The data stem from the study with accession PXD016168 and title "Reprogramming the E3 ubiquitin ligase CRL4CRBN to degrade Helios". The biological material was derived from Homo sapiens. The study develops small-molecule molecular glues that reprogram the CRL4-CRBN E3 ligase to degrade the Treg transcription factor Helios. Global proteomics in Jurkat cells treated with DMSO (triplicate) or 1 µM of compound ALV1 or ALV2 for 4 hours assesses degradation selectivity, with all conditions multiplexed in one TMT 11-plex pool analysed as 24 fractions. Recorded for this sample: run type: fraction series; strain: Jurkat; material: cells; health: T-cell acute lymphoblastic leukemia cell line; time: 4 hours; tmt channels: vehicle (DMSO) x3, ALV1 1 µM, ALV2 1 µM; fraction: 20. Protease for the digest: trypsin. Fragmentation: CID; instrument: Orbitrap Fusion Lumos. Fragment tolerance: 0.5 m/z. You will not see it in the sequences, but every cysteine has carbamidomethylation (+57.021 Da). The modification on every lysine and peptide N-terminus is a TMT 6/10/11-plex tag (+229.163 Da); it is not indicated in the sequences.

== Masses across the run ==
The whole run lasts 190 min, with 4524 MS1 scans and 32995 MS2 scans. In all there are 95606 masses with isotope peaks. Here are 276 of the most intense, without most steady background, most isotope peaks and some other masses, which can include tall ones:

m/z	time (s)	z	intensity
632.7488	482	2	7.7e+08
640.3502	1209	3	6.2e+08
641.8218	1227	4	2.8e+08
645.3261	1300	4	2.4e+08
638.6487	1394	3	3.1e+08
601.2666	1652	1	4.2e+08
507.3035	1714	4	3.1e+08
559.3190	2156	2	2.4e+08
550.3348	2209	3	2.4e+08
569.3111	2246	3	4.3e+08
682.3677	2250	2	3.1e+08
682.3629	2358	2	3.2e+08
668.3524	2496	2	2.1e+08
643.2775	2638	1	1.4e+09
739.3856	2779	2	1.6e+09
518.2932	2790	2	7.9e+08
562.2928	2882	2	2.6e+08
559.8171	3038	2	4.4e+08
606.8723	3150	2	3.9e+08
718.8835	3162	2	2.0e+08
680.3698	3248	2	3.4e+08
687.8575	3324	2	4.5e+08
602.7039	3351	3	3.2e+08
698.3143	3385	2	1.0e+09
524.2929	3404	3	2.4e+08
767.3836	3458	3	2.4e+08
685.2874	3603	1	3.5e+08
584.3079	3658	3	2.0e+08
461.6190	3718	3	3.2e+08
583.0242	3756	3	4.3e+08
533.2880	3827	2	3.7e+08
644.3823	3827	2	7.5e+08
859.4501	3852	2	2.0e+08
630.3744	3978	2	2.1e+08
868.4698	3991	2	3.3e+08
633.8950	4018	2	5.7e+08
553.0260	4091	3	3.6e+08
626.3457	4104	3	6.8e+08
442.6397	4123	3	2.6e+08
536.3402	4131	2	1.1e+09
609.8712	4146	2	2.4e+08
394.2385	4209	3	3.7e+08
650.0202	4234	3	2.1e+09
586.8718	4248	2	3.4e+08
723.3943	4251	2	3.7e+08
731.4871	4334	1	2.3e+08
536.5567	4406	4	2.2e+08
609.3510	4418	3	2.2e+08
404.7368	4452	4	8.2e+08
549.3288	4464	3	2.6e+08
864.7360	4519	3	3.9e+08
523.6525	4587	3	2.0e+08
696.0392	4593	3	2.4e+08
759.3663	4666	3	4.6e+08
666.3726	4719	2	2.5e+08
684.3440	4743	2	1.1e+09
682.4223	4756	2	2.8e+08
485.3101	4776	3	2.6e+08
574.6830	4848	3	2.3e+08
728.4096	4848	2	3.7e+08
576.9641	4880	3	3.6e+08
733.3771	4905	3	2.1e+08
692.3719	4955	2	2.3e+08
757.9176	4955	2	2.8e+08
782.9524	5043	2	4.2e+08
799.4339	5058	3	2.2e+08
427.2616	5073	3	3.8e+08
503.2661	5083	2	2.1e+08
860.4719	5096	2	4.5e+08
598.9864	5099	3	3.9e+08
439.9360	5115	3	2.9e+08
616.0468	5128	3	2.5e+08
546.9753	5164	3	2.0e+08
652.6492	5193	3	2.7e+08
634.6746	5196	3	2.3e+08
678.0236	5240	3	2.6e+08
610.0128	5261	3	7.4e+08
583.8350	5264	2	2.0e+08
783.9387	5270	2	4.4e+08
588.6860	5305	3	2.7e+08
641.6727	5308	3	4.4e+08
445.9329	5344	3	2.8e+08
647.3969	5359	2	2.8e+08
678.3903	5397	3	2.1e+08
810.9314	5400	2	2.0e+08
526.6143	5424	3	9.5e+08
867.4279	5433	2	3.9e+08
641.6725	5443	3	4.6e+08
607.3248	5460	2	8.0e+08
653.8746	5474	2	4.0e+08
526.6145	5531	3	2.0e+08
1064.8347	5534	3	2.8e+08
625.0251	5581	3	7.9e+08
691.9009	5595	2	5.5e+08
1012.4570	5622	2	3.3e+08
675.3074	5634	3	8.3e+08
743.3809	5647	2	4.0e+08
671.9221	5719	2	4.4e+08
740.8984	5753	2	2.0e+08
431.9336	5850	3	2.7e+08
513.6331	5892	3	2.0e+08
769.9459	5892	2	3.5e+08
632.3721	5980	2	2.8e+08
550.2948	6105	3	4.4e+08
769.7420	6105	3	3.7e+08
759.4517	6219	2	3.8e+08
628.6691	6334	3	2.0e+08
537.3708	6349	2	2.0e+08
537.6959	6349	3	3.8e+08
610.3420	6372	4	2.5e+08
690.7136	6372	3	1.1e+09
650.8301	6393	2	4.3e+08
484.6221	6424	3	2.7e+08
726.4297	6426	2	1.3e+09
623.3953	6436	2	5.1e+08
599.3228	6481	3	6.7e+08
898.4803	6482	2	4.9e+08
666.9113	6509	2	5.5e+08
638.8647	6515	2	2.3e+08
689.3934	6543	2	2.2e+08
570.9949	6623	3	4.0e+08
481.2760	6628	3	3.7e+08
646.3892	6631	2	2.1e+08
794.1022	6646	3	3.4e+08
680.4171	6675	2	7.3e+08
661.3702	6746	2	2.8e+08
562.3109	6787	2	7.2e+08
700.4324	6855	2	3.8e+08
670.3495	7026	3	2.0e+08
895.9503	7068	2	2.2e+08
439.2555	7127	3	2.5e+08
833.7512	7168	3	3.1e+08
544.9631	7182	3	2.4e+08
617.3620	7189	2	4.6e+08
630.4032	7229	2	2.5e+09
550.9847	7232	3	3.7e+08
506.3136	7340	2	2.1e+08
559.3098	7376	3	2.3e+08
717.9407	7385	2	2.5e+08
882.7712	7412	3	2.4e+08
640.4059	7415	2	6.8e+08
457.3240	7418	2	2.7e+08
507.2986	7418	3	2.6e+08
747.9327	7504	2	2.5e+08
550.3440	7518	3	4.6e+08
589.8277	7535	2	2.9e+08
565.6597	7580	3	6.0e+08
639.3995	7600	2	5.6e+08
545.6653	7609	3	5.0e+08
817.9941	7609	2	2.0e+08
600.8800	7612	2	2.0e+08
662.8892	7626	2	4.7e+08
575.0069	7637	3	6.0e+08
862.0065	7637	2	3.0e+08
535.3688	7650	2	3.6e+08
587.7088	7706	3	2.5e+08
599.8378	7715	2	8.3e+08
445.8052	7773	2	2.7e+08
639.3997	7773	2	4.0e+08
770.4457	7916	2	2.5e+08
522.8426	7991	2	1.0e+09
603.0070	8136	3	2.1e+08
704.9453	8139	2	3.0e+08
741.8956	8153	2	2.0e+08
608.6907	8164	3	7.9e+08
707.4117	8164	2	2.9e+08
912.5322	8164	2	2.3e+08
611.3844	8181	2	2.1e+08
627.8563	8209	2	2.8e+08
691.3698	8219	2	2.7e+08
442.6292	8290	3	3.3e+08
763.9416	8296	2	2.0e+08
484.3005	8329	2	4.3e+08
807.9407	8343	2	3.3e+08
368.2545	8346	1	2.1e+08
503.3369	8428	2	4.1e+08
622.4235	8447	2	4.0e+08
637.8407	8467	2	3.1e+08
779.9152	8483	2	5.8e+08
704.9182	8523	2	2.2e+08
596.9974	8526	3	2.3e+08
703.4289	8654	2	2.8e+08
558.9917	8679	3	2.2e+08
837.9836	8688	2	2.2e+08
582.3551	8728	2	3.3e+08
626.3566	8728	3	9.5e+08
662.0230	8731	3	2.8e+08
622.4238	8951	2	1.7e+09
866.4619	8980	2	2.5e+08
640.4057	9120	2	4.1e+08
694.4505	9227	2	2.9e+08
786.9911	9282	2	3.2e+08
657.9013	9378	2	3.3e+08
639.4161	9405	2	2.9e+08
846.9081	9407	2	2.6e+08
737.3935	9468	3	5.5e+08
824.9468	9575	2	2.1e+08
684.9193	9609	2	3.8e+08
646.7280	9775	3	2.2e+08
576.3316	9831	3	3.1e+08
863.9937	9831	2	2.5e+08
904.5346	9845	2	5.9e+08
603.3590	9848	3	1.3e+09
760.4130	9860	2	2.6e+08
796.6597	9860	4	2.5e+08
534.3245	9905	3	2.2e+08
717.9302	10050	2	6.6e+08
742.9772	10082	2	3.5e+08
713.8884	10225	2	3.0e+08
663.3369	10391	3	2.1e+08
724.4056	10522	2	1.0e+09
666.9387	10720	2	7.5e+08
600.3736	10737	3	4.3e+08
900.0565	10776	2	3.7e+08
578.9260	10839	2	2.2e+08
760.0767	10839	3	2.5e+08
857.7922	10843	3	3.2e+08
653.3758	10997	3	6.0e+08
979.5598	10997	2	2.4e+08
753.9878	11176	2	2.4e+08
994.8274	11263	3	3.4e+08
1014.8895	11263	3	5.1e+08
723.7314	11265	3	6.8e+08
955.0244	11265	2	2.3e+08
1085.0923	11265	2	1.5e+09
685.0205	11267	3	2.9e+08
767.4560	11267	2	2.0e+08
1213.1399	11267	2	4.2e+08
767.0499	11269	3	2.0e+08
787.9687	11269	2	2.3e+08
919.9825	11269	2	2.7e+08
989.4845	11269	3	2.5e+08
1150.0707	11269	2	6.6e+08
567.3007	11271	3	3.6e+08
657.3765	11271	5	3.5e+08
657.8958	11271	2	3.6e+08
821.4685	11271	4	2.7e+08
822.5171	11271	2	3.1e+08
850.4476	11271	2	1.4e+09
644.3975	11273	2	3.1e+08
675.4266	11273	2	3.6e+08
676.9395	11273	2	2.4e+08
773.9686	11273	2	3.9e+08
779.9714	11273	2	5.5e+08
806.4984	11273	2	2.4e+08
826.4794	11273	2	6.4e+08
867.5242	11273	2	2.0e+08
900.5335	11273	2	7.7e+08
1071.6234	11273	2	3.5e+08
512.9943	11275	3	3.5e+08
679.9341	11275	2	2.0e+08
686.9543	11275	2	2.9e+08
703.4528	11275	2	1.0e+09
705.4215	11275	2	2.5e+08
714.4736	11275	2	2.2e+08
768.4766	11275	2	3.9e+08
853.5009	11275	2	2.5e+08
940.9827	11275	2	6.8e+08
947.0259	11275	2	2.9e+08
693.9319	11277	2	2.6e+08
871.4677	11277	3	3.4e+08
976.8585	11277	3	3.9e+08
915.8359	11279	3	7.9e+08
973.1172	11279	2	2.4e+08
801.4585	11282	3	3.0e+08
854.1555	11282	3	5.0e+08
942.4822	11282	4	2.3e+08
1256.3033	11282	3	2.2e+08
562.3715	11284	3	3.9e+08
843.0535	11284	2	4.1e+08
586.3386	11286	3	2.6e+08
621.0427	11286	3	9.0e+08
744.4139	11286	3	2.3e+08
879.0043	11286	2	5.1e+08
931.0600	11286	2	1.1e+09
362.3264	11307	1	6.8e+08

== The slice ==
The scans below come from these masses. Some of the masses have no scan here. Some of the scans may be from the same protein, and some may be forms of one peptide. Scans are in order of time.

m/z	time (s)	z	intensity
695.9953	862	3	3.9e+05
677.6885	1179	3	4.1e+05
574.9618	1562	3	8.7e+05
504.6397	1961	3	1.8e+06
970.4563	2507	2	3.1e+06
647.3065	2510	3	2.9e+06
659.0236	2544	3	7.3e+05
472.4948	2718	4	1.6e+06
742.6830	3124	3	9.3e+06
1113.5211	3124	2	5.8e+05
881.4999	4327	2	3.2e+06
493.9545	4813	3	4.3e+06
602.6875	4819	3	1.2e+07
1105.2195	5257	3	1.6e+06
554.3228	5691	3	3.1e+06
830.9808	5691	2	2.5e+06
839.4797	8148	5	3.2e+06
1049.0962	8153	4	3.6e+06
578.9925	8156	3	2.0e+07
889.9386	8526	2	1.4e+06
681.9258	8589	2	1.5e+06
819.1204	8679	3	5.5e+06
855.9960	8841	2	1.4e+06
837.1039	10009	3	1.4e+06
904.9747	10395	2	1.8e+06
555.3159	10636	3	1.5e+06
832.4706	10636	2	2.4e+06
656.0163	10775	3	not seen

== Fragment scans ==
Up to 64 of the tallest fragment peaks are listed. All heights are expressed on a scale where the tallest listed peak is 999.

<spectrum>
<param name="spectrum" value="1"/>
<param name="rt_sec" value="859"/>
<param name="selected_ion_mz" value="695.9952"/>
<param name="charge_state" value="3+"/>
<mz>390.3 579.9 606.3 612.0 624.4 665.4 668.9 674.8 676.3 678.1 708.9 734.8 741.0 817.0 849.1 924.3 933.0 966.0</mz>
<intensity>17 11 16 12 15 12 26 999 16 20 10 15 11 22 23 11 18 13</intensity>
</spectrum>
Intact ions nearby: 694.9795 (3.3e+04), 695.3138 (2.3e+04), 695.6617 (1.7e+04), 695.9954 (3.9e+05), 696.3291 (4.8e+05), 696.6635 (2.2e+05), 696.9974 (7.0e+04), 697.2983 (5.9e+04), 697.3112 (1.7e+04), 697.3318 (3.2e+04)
Explained peaks: b12++ at 849.1
Putative peptide: SYQM[Oxidation]PVRDEESESQR, probability 0.90

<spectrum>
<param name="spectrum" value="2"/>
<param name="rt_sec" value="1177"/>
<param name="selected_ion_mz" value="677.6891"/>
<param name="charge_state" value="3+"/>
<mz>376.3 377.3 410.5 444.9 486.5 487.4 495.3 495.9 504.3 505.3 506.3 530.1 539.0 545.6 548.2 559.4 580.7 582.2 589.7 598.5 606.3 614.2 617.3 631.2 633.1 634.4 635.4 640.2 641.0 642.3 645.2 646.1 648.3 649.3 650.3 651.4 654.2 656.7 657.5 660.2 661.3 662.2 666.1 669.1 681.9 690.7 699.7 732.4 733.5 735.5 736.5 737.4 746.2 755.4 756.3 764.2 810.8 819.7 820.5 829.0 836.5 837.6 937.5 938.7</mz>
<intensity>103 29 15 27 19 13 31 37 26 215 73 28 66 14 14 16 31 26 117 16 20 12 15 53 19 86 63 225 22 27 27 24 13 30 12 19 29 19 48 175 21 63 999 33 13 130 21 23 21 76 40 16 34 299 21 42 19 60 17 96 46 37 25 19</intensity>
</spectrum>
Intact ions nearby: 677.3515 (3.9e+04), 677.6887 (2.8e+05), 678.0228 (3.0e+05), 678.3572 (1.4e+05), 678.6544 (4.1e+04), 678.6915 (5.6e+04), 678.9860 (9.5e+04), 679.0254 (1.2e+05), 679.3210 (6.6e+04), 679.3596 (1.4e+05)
Explained peaks: y1 +K at 376.3 | y2 +E at 505.3 | y3 +E at 634.4 | y4 +T at 735.5 | y5 +T at 836.5 | y6 +T at 937.5 | b6 at 732.4 | b13-H2O++ at 690.7 | y1 isotope at 377.3 | y2 isotope at 506.3 | y4 isotope at 736.5
Putative peptide: TSTAAASSTSTTTEEK, probability 0.90

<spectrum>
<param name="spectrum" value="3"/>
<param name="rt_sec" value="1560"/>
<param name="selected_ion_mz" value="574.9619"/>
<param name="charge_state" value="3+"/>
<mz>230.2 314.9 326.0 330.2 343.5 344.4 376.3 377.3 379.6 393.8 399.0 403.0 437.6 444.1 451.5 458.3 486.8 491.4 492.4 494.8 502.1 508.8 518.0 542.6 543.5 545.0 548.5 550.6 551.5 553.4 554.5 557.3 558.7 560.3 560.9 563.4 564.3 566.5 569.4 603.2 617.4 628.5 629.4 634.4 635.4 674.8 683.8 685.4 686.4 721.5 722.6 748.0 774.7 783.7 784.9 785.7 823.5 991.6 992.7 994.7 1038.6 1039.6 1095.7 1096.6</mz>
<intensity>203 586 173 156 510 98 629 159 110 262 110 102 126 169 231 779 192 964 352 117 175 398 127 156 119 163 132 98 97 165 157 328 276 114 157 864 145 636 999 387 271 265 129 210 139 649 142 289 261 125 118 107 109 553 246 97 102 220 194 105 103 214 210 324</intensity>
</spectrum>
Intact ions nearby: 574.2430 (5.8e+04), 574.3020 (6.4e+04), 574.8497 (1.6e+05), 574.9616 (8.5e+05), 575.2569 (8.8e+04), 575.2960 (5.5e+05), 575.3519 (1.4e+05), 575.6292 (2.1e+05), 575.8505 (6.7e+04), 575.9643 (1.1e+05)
Explained peaks: y1 +K at 376.3 | y2 +D at 491.4 | y3 +H at 628.5 | y3++ at 314.9 | y4 +G at 685.4 | y4++ at 343.5 | y6++ +SE at 451.5 | y7++ +T at 502.1 | b3 +DAF at 563.4 | b4 +A at 634.4 | b5 +S at 721.5 | b8 +TSE at 1038.6 | b9 +G at 1095.7 | b9++ at 548.5 | b6-H2O++ at 403.0 | precursor-H2O+++ at 569.4 | y1 isotope at 377.3 | y2 isotope at 492.4 | b3 isotope at 564.3 | y3 isotope at 629.4
Putative peptide: DAFASTSEGHDK, probability 0.99

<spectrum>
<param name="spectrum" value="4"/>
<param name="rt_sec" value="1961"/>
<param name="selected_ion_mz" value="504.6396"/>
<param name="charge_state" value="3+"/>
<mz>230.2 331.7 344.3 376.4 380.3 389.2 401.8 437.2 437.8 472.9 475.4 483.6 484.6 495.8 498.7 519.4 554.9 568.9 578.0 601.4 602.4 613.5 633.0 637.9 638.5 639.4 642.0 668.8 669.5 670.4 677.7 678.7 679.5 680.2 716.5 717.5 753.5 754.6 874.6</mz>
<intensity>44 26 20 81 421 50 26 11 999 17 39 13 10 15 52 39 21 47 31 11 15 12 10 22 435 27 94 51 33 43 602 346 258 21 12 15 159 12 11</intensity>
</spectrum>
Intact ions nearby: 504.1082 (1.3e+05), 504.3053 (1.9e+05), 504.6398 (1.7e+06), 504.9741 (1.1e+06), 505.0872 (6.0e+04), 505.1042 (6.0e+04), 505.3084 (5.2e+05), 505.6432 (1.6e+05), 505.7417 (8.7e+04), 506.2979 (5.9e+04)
Explained peaks: y1 +K at 376.4 | y2 +V at 475.4 | y3 +Y at 638.5 | y4 +D at 753.5 | b3++ +GKD at 380.3 | b4 +D at 874.6 | b4++ at 437.8 | b5++ +Y at 519.4 | b6++ +V at 568.9 | y3 isotope at 639.4 | y4 isotope at 754.6
Putative peptide: GKDDYVK, probability 0.99

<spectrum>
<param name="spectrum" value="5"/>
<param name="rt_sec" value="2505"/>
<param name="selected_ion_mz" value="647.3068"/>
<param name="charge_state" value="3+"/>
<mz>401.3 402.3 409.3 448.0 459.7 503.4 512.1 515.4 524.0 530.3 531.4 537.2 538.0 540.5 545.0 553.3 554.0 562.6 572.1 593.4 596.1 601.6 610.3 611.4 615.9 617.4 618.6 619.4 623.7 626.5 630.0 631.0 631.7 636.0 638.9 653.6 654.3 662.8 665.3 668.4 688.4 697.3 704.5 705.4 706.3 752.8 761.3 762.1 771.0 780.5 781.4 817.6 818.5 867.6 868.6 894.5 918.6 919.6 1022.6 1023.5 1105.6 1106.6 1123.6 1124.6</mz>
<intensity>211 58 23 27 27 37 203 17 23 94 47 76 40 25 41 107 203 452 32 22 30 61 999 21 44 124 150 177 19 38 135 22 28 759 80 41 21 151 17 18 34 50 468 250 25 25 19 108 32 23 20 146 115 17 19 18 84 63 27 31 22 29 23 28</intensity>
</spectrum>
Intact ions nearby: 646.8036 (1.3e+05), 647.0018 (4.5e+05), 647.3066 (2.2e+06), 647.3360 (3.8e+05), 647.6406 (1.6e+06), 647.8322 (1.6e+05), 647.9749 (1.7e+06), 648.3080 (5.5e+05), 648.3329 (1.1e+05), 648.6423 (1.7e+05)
Explained peaks: y3 +PER at 401.3 | y4 +E at 530.3 | y5 +S at 617.4 | y6 +S at 704.5 | y7 +I at 817.6 | y7++ at 409.3 | y8 +T at 918.6 | y9++ +Q at 524.0 | b4 at 780.5 | b5 +N at 894.5 | b6 +Q at 1022.6 | b7 +T at 1123.6 | b7++ at 562.6 | b9++ +IS at 662.8 | b7-H2O at 1105.6 | b7-NH3 at 1106.6 | b7-H2O++ at 553.3 | b8-H2O++ at 610.3 | y3 isotope at 402.3 | y6 isotope at 705.4 | y8 isotope at 919.6
Putative peptide: FCQDNQTISSEPER, probability 0.99

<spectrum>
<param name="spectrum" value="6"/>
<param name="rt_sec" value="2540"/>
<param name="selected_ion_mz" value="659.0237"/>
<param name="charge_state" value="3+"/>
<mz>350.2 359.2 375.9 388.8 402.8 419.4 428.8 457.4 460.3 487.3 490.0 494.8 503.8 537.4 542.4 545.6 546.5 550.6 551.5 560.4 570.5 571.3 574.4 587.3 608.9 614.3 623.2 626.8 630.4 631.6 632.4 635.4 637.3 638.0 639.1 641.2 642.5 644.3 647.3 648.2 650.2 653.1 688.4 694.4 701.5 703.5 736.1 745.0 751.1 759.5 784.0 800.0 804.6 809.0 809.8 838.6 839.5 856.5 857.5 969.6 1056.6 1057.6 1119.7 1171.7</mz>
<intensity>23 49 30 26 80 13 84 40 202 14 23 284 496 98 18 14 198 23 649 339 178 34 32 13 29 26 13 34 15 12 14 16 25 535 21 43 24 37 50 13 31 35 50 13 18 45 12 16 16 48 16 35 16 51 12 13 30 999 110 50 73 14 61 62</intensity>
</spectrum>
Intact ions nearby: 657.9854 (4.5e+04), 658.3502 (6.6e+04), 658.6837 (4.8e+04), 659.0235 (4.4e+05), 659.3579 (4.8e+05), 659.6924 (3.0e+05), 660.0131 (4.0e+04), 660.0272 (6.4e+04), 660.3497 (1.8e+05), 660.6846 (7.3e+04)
Explained peaks: y3 +PSR at 359.2 | y5 +SQ at 574.4 | y6 +N at 688.4 | y7 +A at 759.5 | y8 +P at 856.5 | y8++ at 428.8 | y9 +L at 969.6 | y10 +S at 1056.6 | y11 +D at 1171.7 | y13++ +PH at 703.5 | b2 +QV at 457.4 | b3 +L at 570.5 | b5++ +PH at 402.8 | b6++ +D at 460.3 | b7++ +S at 503.8 | b8 +L at 1119.7 | b8++ at 560.4 | b9++ +P at 608.9 | b13++ at 809.0 | y8-NH3 at 839.5 | b7-H2O++ at 494.8 | b8-H2O++ at 551.5 | b13-H2O++ at 800.0 | b3 isotope at 571.3 | y10 isotope at 1057.6
Putative peptide: QVLPHDSLPANSQPSR, probability 0.99

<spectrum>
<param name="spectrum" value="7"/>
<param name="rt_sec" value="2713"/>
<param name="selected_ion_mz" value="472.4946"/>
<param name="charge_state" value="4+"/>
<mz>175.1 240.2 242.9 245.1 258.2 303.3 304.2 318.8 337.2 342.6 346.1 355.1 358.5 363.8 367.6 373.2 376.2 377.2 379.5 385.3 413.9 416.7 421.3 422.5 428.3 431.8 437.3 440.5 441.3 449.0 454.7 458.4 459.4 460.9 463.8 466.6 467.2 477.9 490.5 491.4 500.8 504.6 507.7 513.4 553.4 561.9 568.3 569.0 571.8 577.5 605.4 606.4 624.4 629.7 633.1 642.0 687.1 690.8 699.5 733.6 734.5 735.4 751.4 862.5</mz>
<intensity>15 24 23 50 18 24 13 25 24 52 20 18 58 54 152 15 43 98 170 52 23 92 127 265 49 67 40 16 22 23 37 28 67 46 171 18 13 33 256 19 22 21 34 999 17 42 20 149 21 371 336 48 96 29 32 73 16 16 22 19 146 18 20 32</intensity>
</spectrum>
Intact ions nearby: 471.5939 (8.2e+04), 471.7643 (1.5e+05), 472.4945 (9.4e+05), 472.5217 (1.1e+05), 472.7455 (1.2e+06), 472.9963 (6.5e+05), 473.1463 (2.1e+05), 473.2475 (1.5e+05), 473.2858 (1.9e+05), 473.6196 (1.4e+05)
Explained peaks: y3 +HER at 441.3 | y6++ +DRE at 421.3 | y7++ +I at 477.9 | y8++ +A at 513.4 | y10++ +EQ at 642.0 | y11++ +D at 699.5 | b1 +F at 377.2 | b2 +L at 490.5 | b3 +D at 605.4 | b4 +E at 734.5 | b5 +Q at 862.5 | y9-H2O+++ at 379.5 | y10-H2O+++ at 422.5 | y9++ or a3 at 577.5 | b2 isotope at 491.4 | b3 isotope at 606.4 | b4 isotope at 735.4
Putative peptide: FLDEQAIDREHER, probability 0.99

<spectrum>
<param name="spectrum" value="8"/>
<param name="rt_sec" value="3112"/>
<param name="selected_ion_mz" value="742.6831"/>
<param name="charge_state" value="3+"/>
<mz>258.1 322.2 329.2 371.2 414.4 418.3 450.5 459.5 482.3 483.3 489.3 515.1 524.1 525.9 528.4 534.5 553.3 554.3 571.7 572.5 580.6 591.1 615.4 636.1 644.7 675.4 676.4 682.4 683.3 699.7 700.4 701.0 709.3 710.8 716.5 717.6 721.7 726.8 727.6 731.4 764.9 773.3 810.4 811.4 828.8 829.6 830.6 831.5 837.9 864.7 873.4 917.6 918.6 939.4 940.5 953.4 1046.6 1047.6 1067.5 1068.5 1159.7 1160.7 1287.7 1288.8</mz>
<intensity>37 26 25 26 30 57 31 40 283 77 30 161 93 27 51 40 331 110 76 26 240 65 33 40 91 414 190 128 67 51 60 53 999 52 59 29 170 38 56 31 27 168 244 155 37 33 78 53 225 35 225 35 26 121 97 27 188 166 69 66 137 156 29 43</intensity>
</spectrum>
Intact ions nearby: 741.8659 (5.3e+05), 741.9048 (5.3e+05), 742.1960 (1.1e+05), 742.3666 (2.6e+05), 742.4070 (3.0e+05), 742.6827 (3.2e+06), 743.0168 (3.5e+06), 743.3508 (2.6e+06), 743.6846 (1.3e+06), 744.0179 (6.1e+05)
Explained peaks: y2 +M[Oxidation]R at 322.2 | y3 +C at 482.3 | y4 +A at 553.3 | y5 +E at 682.4 | y7 +AG at 810.4 | y8 +E at 939.4 | y9 +Q at 1067.5 | y9++ at 534.5 | b2 +AL at 414.4 | b3 +N at 528.4 | b4 +S at 615.4 | b5 +T at 716.5 | b6 +N at 830.6 | b7 +S at 917.6 | b8 +E at 1046.6 | b8++ at 524.1 | b9 +L at 1159.7 | b9++ at 580.6 | b10 +Q at 1287.7 | b10++ at 644.7 | b11++ +E at 709.3 | b13++ +AG at 773.3 | b14++ +E at 837.9 | b15++ +A at 873.4 | y3 isotope at 483.3 | y4 isotope at 554.3 | y5 isotope at 683.3 | b5 isotope at 717.6 | y7 isotope at 811.4 | b6 isotope at 831.5 | b7 isotope at 918.6
Putative peptide: ALNSTNSELQEAGEACM[Oxidation]R, probability 0.99

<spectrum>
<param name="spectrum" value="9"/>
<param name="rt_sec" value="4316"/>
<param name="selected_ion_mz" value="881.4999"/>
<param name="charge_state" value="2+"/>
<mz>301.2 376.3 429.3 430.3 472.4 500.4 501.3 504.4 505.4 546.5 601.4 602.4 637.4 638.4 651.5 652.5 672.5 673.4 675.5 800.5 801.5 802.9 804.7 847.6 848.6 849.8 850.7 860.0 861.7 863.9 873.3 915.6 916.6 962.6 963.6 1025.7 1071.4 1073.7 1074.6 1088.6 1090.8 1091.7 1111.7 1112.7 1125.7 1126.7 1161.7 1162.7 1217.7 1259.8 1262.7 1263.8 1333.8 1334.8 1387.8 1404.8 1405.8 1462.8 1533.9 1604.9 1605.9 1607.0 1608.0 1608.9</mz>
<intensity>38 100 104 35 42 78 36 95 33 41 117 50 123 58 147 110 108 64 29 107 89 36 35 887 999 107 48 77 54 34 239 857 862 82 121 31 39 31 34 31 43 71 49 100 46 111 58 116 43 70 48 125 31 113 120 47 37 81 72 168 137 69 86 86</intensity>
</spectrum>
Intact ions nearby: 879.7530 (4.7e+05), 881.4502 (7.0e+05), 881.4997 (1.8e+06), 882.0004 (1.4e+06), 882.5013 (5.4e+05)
Explained peaks: y1 +K at 376.3 | y2 +Q at 504.4 | y3 +F at 651.5 | y5 +PV at 847.6 | y6 +D at 962.6 | y7 +Q at 1090.8 | y8 +A at 1161.7 | y9 +T at 1262.7 | y10 +A at 1333.8 | b1 +A at 301.2 | b2 +Q at 429.3 | b3 +A at 500.4 | b4 +T at 601.4 | b5 +A at 672.5 | b6 +Q at 800.5 | b7 +D at 915.6 | b9 +PV at 1111.7 | y7-NH3 at 1073.7 | a3 at 472.4 | b2 isotope at 430.3 | y2 isotope at 505.4 | b4 isotope at 602.4
Putative peptide: AQATAQDPVFQK, probability 0.99

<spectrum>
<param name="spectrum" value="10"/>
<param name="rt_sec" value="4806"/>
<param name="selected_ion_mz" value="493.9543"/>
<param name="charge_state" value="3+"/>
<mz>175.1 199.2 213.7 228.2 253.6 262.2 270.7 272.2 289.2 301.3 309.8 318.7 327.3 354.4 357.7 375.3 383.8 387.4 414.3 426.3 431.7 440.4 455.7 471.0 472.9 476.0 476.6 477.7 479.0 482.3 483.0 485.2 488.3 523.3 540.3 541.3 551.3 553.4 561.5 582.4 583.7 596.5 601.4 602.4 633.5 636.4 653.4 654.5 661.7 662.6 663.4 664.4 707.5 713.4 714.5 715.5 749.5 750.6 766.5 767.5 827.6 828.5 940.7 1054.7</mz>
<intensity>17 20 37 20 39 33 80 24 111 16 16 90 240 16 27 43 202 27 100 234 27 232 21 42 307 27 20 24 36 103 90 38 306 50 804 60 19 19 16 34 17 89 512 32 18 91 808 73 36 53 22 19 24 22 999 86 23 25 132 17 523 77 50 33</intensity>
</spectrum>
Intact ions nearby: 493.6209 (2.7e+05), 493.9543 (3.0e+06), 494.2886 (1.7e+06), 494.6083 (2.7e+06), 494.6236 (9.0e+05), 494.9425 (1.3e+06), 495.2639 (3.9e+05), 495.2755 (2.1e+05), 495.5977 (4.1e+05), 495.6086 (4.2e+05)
Explained peaks: y2 +NR at 289.2 | y3 +H at 426.3 | y3++ at 213.7 | y4 +N at 540.3 | y4++ at 270.7 | y5++ +I at 327.3 | y6 +I at 766.5 | y6++ at 383.8 | y7++ +I at 440.4 | b3 +ELE at 601.4 | b4 +I at 714.5 | b5 +I at 827.6 | b5++ at 414.3 | b6 +I at 940.7 | b6++ at 471.0 | b7 +N at 1054.7 | b8++ +H at 596.5 | y2-NH3 at 272.2 | y4-NH3 at 523.3 | y5-NH3 at 636.4 | y5 or b9++ at 653.4 | precursor-H2O+++ at 488.3 | y4 isotope at 541.3 | b3 isotope at 602.4 | b4 isotope at 715.5 | y6 isotope at 767.5 | b5 isotope at 828.5
Putative peptide: ELEIIINHNR, probability 0.99

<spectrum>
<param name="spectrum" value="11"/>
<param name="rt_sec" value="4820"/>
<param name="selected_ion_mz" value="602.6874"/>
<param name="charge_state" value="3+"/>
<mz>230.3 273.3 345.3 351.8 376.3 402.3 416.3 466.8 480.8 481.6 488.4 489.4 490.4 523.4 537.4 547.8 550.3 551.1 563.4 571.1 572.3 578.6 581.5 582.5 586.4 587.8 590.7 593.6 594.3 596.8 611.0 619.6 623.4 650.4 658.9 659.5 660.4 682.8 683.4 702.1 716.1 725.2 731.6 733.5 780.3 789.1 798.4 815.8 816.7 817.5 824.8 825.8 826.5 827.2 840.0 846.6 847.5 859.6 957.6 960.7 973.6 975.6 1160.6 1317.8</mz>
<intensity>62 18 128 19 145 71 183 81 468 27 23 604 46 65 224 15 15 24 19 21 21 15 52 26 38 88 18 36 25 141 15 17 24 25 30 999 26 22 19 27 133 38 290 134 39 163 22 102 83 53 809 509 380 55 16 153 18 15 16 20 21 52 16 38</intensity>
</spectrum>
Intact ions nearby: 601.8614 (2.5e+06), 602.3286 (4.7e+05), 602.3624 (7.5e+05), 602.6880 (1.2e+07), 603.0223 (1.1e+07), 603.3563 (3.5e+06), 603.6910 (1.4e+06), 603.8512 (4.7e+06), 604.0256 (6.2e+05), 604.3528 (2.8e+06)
Explained peaks: y1 +K at 376.3 | y2 +L at 489.4 | y4 +ED at 733.5 | y5 +L at 846.6 | y6 +E at 975.6 | y6++ at 488.4 | y8++ +KE at 731.6 | b1 +D at 345.3 | b3++ +KE at 416.3 | b4 +E at 960.7 | b4++ at 480.8 | b5++ +L at 537.4 | b7 +ED at 1317.8 | b7++ at 659.5 | b8++ +L at 716.1 | y3-H2O at 586.4 | b7-H2O++ at 650.4 | precursor-H2O+++ at 596.8 | y2 isotope at 490.4 | y5 isotope at 847.5
Putative peptide: DKEELEDLK, probability 0.99

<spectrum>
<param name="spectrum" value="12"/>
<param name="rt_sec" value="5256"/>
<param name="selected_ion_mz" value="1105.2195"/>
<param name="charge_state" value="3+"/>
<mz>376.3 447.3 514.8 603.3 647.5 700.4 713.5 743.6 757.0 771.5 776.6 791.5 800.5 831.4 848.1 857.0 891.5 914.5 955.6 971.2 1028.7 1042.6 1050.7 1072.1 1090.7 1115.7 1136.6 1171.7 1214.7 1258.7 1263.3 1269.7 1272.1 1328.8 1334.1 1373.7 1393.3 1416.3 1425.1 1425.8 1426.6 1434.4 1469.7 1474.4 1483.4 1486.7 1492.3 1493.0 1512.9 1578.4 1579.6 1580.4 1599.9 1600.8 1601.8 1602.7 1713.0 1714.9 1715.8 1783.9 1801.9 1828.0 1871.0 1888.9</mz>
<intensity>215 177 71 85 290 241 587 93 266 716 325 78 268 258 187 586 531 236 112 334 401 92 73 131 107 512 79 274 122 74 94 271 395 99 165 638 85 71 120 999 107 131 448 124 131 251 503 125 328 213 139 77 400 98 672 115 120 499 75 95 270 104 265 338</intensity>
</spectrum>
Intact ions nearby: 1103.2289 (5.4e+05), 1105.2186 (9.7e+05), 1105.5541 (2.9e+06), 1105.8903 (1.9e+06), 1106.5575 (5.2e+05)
Explained peaks: y1 +K at 376.3 | y2 +A at 447.3 | y4 +SI at 647.5 | y5 +E at 776.6 | y6 +D at 891.5 | y7 +H at 1028.7 | y7++ at 514.8 | y8 +S at 1115.7 | y9 +V at 1214.7 | y10 +N at 1328.8 | y11 +P at 1425.8 | y11++ at 713.5 | y12 +S at 1512.9 | y12++ at 757.0 | y13 +S at 1599.9 | y13++ at 800.5 | y14 +I at 1713.0 | y14++ at 857.0 | y15 +D at 1828.0 | y15++ at 914.5 | y16++ +I at 971.2 | y18++ +SD at 1072.1 | y19++ +E at 1136.6 | y22++ +PSS at 1272.1 | y25++ +GNA at 1393.3 | y27++ +PT at 1492.3 | b5 at 700.4 | b6 +A at 771.5 | b8 +PS at 955.6 | b9 +S at 1042.6 | b10 +E at 1171.7 | b11 +S at 1258.7 | b12 +D at 1373.7 | b13 +I at 1486.7 | b14 +D at 1601.8 | b15 +I at 1714.9 | b16 +S at 1801.9 | b17 +S at 1888.9 | b19++ +PN at 1050.7 | b23++ at 1269.7 | b24++ +E at 1334.1 | b26++ +SI at 1434.4 | b27++ +A at 1469.7 | y13-H2O++ at 791.5 | y14-H2O++ at 848.1 | y22-H2O++ at 1263.3 | y27-H2O++ at 1483.4 | b16-H2O at 1783.9 | b17-H2O at 1871.0 | y13 isotope at 1600.8 | b14 isotope at 1602.7 | b15 isotope at 1715.8
Putative peptide: TPTGNAPSSESDIDISSPNVSHDESIAK, probability 0.99

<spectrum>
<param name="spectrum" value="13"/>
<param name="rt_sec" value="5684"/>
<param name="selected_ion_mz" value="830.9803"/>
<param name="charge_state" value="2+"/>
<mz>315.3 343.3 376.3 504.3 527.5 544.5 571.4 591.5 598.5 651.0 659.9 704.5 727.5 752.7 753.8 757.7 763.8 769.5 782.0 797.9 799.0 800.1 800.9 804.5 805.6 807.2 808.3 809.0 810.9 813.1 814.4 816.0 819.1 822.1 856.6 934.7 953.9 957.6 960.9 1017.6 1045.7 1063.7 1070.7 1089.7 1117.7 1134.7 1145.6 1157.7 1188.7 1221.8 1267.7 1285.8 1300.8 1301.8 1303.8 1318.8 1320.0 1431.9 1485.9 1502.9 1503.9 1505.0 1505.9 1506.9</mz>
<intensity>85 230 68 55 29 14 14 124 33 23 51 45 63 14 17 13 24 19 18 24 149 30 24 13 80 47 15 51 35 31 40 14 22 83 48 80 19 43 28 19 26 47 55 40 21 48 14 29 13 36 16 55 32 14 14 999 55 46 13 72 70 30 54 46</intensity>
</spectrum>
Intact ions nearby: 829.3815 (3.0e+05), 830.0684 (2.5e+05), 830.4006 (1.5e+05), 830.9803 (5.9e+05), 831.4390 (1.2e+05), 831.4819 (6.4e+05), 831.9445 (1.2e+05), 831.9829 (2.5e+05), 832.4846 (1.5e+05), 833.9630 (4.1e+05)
Explained peaks: y1 +K at 376.3 | y2 +Q at 504.3 | y3 +S at 591.5 | y4 +L at 704.5 | y5 +T at 805.6 | y6 +E at 934.7 | y7 +E at 1063.7 | y8 +A at 1134.7 | y9 +S at 1221.8 | y10 +P at 1318.8 | y10++ at 659.9 | b1 +L at 343.3 | b3 +PS at 527.5 | b4 +A at 598.5 | b5 +E at 727.5 | b6 +E at 856.6 | b7 +T at 957.6 | b8 +L at 1070.7 | b9 +S at 1157.7 | b10 +Q at 1285.8 | y7-H2O at 1045.7 | y8-NH3 at 1117.7 | y10-H2O at 1300.8 | y10-H2O++ at 651.0 | a1 at 315.3 | precursor-H2O++ at 822.1 | y10 isotope at 1320.0
Putative peptide: LPSAEETLSQK, probability 0.99

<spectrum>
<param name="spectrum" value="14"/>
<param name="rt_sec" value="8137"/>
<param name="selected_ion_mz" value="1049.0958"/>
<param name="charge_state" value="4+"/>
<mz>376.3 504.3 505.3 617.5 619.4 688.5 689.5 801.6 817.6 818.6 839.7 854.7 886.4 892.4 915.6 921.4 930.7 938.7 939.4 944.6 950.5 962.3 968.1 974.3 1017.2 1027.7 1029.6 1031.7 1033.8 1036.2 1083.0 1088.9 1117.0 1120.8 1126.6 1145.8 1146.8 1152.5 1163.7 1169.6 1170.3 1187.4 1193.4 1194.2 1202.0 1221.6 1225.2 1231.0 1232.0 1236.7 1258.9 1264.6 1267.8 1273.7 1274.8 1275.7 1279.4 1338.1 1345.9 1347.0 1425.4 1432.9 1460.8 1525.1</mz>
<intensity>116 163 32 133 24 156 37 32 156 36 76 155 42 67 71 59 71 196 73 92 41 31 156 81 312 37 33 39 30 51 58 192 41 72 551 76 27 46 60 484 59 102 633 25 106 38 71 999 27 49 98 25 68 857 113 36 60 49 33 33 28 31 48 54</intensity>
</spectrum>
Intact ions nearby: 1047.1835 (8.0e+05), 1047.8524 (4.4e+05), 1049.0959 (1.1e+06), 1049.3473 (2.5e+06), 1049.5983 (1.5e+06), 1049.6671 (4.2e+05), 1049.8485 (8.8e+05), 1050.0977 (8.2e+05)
Explained peaks: y1 +K at 376.3 | y2 +Q at 504.3 | y3 +L at 617.5 | y4 +A at 688.5 | y5 +E at 817.6 | y6 +L at 930.7 | y8 +TN at 1145.8 | y9 +E at 1274.8 | y10 +A at 1345.9 | y11 +S at 1432.9 | b9++ at 854.7 | b11++ +PA at 938.7 | b17++ at 1202.0 | b18++ +N at 1258.9 | b20++ +GT at 1338.1 | b23+++ +SSA at 974.3 | b24++ +E at 1525.1 | b24+++ at 1017.2 | b26+++ +TN at 1088.9 | b27+++ +L at 1126.6 | b28+++ +E at 1169.6 | b30+++ +AL at 1231.0 | b31+++ +Q at 1273.7 | y7-NH3 at 1027.7 | b2 or b22-H2O+++ at 944.6 | y2 isotope at 505.3 | y4 isotope at 689.5 | y5 isotope at 818.6 | y8 isotope at 1146.8 | y9 isotope at 1275.7 | y10 isotope at 1347.0
Putative peptide: KKPTPIQLNPAPDGSAVNGTSSAETNLEALQK, probability 0.99

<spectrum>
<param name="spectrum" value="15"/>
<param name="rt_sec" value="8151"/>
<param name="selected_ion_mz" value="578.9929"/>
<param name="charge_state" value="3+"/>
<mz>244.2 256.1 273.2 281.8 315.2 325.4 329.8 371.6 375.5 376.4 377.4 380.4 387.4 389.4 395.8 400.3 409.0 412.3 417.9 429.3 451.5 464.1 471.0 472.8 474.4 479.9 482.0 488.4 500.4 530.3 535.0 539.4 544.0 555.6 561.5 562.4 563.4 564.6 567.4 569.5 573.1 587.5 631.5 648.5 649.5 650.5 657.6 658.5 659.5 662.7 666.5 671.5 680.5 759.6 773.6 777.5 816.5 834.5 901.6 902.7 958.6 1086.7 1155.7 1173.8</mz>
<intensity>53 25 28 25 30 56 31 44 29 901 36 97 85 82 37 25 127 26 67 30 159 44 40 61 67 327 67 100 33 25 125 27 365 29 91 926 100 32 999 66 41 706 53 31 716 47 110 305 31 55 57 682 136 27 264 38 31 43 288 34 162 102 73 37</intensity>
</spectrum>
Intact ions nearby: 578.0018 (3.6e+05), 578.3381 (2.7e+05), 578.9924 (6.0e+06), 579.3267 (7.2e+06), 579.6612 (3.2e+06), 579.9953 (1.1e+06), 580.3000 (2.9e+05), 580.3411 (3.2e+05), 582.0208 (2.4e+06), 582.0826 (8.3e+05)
Explained peaks: y1 +K at 376.4 | y2 +W at 562.4 | y2++ at 281.8 | y3 +S at 649.5 | y3++ at 325.4 | y4 +Q at 777.5 | y4++ at 389.4 | y5 +G at 834.5 | y5++ at 417.9 | y6++ +Q at 482.0 | y7++ +D at 539.4 | b2 +ML at 474.4 | b4 +LA at 658.5 | b5 +D at 773.6 | b5++ at 387.4 | b6 +Q at 901.6 | b6++ at 451.5 | b7 +G at 958.6 | b7++ at 479.9 | b8 +Q at 1086.7 | b8++ at 544.0 | b9 +S at 1173.8 | b10++ +W at 680.5 | y4-H2O at 759.6 | y5-H2O at 816.5 | y5-H2O++ at 409.0 | b3-H2O at 569.5 | b8-H2O++ at 535.0 | b9-H2O at 1155.7 | b10-H2O++ at 671.5 | b3 or b9++ at 587.5 | y1 isotope at 377.4 | y2 isotope at 563.4 | y3 isotope at 650.5 | b4 isotope at 659.5 | b6 isotope at 902.7
Putative peptide: MLLADQGQSWK, probability 0.99

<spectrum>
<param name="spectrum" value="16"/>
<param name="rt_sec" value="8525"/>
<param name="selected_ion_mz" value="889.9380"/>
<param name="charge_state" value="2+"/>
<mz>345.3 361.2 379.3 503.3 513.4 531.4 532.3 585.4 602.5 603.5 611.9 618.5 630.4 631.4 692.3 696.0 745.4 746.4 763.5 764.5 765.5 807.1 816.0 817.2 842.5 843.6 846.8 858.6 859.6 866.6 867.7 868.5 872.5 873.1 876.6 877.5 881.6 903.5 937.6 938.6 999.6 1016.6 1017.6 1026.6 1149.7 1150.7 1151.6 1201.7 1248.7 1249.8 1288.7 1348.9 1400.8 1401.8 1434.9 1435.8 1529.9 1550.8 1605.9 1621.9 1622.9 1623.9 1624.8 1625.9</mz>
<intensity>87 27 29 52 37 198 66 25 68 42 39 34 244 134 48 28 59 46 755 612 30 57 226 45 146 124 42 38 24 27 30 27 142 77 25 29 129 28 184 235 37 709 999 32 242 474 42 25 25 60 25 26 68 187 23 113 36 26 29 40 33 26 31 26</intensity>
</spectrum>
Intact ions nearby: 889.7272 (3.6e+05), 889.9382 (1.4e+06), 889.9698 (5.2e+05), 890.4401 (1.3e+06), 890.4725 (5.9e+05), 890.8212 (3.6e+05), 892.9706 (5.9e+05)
Explained peaks: y3 +QTM at 379.3 | y7 at 763.5 | y8 +L at 876.6 | y13 at 1435.8 | b6 at 903.5 | b7 +L at 1016.6 | b11 at 1400.8 | y3-H2O at 361.2 | y7-H2O at 745.4 | y8-H2O at 858.6 | b7-NH3 at 999.6
Putative peptide: NIDDESLPSSIQTM, probability 0.65; something unlisted, probability 0.35

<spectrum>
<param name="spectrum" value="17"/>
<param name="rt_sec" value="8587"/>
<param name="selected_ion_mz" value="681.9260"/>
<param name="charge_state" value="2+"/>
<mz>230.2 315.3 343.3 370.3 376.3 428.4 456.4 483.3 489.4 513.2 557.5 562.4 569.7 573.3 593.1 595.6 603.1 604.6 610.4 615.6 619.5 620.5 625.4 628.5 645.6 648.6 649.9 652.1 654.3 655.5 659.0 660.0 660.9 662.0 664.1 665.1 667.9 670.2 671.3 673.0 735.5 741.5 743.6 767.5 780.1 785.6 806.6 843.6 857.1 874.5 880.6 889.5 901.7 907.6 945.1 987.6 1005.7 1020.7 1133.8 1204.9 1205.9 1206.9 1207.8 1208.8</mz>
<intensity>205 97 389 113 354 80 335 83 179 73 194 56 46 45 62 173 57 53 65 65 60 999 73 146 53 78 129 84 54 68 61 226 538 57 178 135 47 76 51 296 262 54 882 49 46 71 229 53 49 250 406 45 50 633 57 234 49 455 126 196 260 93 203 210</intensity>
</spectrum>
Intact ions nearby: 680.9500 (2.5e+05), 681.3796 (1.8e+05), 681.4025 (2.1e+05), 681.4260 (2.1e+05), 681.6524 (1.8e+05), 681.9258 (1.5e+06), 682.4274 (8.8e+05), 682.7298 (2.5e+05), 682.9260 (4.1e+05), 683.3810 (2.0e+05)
Explained peaks: y1 +K at 376.3 | y2 +I at 489.4 | y3 +M at 620.5 | y4 +D at 735.5 | y5 +A at 806.6 | y6 +T at 907.6 | y7 +I at 1020.7 | b1 +L at 343.3 | b2 +I at 456.4 | b3 +T at 557.5 | b4 +A at 628.5 | b5 +D at 743.6 | b6 +M at 874.5 | b7 +I at 987.6 | a1 at 315.3 | a2 at 428.4 | precursor-H2O++ at 673.0
Putative peptide: LITADMIK, probability 0.99

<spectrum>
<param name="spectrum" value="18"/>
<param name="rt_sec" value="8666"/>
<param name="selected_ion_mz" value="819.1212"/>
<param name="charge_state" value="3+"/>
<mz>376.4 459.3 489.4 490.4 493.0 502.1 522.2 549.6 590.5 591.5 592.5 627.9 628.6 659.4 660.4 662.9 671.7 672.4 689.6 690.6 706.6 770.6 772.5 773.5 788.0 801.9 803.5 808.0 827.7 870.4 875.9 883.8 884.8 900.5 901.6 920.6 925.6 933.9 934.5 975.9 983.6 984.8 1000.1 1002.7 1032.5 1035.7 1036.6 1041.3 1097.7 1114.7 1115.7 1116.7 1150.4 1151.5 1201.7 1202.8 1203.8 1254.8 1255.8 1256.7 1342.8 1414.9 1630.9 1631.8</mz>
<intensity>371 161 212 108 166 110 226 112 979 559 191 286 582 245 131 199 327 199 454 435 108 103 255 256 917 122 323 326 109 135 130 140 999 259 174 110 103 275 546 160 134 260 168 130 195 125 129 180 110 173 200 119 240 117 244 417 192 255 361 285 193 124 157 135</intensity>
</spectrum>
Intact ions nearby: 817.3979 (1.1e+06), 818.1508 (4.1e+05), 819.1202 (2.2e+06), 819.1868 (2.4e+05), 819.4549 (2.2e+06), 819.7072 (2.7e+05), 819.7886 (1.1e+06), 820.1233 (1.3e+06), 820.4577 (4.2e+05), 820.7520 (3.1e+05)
Explained peaks: y1 +K at 376.4 | y2 +L at 489.4 | y3 +T at 590.5 | y4 +V at 689.6 | y7++ +SEH at 522.2 | y9 +PD at 1254.8 | y9++ at 627.9 | y10++ +S at 671.7 | b2 +ND at 459.3 | b4 +SL at 659.4 | b5 +L at 772.5 | b6 +Q at 900.5 | b8 +TL at 1114.7 | b9 +S at 1201.7 | b15++ at 933.9 | b7-H2O at 983.6 | b8-NH3 at 1097.7 | b4 isotope at 660.4 | b6 isotope at 901.6
Putative peptide: NDSLLQTLSPDSEHVTLK, probability 0.99

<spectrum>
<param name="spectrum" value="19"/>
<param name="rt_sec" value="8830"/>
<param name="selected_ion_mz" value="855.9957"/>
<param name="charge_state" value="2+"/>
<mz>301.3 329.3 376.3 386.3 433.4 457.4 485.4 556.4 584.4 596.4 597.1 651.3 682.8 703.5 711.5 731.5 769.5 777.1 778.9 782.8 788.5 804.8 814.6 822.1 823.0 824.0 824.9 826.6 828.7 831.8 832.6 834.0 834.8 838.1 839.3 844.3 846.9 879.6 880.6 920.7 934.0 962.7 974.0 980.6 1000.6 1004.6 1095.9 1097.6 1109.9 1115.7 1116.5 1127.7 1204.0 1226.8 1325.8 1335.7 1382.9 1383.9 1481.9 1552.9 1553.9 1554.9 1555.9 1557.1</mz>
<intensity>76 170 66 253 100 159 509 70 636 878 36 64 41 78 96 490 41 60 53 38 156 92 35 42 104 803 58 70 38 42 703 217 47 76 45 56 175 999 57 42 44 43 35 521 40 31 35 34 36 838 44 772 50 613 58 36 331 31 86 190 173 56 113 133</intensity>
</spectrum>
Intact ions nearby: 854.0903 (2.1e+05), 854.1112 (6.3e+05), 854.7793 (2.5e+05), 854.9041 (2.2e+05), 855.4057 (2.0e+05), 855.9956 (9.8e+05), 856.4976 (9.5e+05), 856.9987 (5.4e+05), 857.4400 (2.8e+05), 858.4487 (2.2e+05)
Explained peaks: y1 +K at 376.3 | y2 +G at 433.4 | y3 +Y at 596.4 | y4 +D at 711.5 | y6 +PA at 879.6 | y7 +T at 980.6 | y8 +F at 1127.7 | y9 +V at 1226.8 | y10 +V at 1325.8 | y11 +G at 1382.9 | b1 +V at 329.3 | b2 +G at 386.3 | b3 +V at 485.4 | b4 +V at 584.4 | b5 +F at 731.5 | b6 +T at 832.6 | b8 +PA at 1000.6 | b9 +D at 1115.7 | b11 +YG at 1335.7 | y7-H2O at 962.7 | b6-H2O at 814.6 | b9-H2O at 1097.6 | a1 at 301.3 | a3 at 457.4 | a4 at 556.4 | a5 at 703.5 | precursor-H2O++ at 846.9 | y6 isotope at 880.6 | y11 isotope at 1383.9
Putative peptide: VGVVFTPADYGK, probability 0.99

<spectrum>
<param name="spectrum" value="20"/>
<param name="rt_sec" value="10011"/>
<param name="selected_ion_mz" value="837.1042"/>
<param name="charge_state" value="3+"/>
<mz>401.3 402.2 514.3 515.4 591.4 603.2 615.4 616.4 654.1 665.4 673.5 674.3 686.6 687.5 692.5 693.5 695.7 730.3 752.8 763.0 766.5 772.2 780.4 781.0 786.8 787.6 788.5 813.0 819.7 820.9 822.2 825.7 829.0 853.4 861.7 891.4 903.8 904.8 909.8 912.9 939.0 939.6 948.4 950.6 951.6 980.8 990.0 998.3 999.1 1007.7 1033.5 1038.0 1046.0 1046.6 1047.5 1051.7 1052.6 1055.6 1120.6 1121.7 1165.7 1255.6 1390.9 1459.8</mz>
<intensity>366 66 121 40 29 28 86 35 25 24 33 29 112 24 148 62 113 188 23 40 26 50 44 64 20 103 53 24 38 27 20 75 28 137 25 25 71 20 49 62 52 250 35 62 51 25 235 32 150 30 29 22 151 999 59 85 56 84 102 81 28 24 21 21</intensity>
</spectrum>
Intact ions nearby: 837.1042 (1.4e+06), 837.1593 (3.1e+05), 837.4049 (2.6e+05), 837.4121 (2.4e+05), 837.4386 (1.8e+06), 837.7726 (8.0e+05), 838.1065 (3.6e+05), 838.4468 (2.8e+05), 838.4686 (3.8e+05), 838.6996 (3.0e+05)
Explained peaks: y3 +PER at 401.3 | y4 +L at 514.3 | y5 +T at 615.4 | y7 +TA at 787.6 | y8 +Y at 950.6 | y9 +T at 1051.7 | y12++ +PQL at 695.7 | b3 +FLT at 591.4 | b4 +T at 692.5 | b8 at 1120.6 | b10++ +PQ at 673.5 | b11++ +L at 730.3 | b15-H2O++ at 939.0 | b17-H2O++ at 1046.0 | y12-H2O++ or y6 at 686.6 | b16-H2O++ or b16-NH3++ at 990.0 | y3 isotope at 402.2 | y4 isotope at 515.4 | y5 isotope at 616.4 | b4 isotope at 693.5 | y7 isotope at 788.5 | y9 isotope at 1052.6 | b8 isotope at 1121.7
Putative peptide: FLTTPGCNPQLTYTATLPER, probability 0.99

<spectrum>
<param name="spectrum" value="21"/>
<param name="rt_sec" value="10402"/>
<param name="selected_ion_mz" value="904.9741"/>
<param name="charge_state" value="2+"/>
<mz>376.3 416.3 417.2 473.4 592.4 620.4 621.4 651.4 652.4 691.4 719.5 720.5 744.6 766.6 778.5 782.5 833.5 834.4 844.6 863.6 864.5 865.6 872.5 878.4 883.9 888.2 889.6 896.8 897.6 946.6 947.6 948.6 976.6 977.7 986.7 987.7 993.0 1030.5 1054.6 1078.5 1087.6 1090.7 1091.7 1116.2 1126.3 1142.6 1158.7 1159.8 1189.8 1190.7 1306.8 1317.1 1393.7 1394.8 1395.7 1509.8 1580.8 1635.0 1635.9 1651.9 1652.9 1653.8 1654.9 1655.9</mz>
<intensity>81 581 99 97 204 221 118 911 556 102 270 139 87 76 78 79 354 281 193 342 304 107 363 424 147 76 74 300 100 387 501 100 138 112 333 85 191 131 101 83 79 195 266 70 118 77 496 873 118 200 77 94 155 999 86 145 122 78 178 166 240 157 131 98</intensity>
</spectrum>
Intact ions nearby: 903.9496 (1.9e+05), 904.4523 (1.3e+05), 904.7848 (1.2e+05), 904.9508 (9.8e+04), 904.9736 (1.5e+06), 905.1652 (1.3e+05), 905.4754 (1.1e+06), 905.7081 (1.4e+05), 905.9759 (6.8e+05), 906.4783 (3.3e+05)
Explained peaks: y5 at 651.4 | y6 +D at 766.6 | y7 +P at 863.6 | y8 +L at 976.6 | y9 +N at 1090.7 | y10 +V at 1189.8 | y12 +GF at 1393.7 | b2 +AD at 416.3 | b3 +G at 473.4 | b4 +F at 620.4 | b5 +V at 719.5 | b6 +N at 833.5 | b7 +L at 946.6 | b9 +PD at 1158.7 | b13 at 1635.0 | a4 at 592.4 | b2 isotope at 417.2 | b4 isotope at 621.4 | b5 isotope at 720.5
Putative peptide: ADGFVNLPDFTVER, probability 0.99

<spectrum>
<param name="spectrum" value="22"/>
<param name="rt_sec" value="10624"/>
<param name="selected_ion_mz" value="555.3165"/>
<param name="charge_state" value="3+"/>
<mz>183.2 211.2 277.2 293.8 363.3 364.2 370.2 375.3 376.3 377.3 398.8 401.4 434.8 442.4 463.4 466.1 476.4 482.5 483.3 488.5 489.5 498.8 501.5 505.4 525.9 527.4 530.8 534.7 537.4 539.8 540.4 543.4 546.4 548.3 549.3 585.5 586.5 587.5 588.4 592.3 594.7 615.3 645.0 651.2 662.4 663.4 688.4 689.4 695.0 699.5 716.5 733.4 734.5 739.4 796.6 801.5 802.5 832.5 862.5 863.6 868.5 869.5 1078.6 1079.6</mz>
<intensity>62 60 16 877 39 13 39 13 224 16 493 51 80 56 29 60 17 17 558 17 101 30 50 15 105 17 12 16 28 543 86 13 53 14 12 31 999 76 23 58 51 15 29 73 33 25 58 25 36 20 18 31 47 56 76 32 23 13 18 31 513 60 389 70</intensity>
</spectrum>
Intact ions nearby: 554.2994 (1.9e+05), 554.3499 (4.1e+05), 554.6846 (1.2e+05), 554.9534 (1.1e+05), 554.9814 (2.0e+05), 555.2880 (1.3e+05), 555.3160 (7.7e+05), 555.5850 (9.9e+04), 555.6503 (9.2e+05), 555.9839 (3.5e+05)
Explained peaks: y1 +K at 376.3 | y2 +I at 489.5 | y3 +P at 586.5 | y3++ at 293.8 | y4 +L at 699.5 | y5 +P at 796.6 | y5++ at 398.8 | y6++ +E at 463.4 | b3 +ACM at 592.3 | b4 +F at 739.4 | b5 +E at 868.5 | b5++ at 434.8 | b6++ +P at 483.3 | b7 +L at 1078.6 | b7++ at 539.8 | b9++ +PI at 645.0 | y1 isotope at 377.3 | y3 isotope at 587.5 | b5 isotope at 869.5 | b7 isotope at 1079.6
Putative peptide: ACMFEPLPIK, probability 0.99

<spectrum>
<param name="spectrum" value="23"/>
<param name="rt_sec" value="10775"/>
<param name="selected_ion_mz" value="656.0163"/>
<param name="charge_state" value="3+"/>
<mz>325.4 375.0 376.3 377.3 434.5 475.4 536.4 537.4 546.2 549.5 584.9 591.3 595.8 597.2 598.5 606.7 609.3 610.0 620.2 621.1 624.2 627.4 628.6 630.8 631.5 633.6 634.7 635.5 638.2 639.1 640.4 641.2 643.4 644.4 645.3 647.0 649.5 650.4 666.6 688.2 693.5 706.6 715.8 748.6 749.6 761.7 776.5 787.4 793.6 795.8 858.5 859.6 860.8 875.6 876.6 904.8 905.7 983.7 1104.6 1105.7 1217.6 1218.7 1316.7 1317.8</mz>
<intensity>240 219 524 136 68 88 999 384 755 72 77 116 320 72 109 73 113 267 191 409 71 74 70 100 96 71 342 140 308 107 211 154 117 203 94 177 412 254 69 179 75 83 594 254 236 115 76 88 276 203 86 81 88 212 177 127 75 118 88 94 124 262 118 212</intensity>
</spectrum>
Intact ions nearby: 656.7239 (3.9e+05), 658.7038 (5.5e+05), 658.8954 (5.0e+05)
Explained peaks: none made
Putative peptide: none found

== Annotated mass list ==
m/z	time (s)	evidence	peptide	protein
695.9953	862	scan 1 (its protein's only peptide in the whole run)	SYQM[Oxidation]PVRDEESESQR	PPP1R12C (rests on one peptide)
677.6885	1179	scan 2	TSTAAASSTSTTTEEK	TMEM131L
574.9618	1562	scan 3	DAFASTSEGHDK	FAM169A
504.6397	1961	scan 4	GKDDYVK	GSTP1
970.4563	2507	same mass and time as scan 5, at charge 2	FCQDNQTISSEPER	AKAP9
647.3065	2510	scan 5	FCQDNQTISSEPER	AKAP9
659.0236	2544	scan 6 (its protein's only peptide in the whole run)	QVLPHDSLPANSQPSR	KAT6A (rests on one peptide)
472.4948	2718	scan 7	FLDEQAIDREHER	AKAP9
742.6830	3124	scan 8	ALNSTNSELQEAGEACM[Oxidation]R	TRRAP
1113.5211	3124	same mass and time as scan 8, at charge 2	ALNSTNSELQEAGEACM[Oxidation]R	TRRAP
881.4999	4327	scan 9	AQATAQDPVFQK	TRRAP
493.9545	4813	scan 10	ELEIIINHNR	AKAP9
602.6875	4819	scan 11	DKEELEDLK	AKAP9
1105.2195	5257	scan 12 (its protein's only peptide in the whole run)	TPTGNAPSSESDIDISSPNVSHDESIAK	KAT7 (rests on one peptide)
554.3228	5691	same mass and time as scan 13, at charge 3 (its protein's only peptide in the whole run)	LPSAEETLSQK	ZNF507 (rests on one peptide)
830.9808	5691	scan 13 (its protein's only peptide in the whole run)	LPSAEETLSQK	ZNF507 (rests on one peptide)
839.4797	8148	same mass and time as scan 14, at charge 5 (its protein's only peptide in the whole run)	KKPTPIQLNPAPDGSAVNGTSSAETNLEALQK	MAP2K1 (rests on one peptide)
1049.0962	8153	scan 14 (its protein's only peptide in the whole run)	KKPTPIQLNPAPDGSAVNGTSSAETNLEALQK	MAP2K1 (rests on one peptide)
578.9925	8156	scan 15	MLLADQGQSWK	GSTP1
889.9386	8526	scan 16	NIDDESLPSSIQTM (uncertain)	TRRAP, if the peptide is right
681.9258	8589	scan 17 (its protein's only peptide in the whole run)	LITADMIK	MTHFD2 (rests on one peptide)
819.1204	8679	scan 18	NDSLLQTLSPDSEHVTLK	AKAP9
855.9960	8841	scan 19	VGVVFTPADYGK	TMEM131L
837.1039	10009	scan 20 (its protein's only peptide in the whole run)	FLTTPGCNPQLTYTATLPER	USP54 (rests on one peptide)
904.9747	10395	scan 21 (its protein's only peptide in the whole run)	ADGFVNLPDFTVER	IPCEF1 (or a close relative) (rests on one peptide)
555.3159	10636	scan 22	ACMFEPLPIK	AKAP9
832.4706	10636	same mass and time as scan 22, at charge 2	ACMFEPLPIK	AKAP9
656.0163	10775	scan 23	unknown	-

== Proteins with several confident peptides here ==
- Scans 2 and 19: 2 peptides of Transmembrane protein 131-like (TMEM131L, A2VDJ0). These scans cover residues 688-699 and 989-1004 of its 1609 residues.
- Scans 4 and 15: 2 peptides of Glutathione S-transferase P (GSTP1, P09211). These scans cover residues 20-30 and 115-121 of its 210 residues.
- Scans 5, 7, 10, 11, 18 and 22: 6 peptides of A-kinase anchor protein 9 (AKAP9, Q99996). These scans cover residues 996-1005, 2068-2080, 2570-2583, 2764-2773, 3238-3246 and 3682-3699 of its 3907 residues.
- Scans 8 and 9: 2 peptides of Transformation/transcription domain-associated protein (TRRAP, Q9Y4A5). These scans cover residues 1393-1410 and 3404-3415 of its 3859 residues. Scan 16 may belong here too.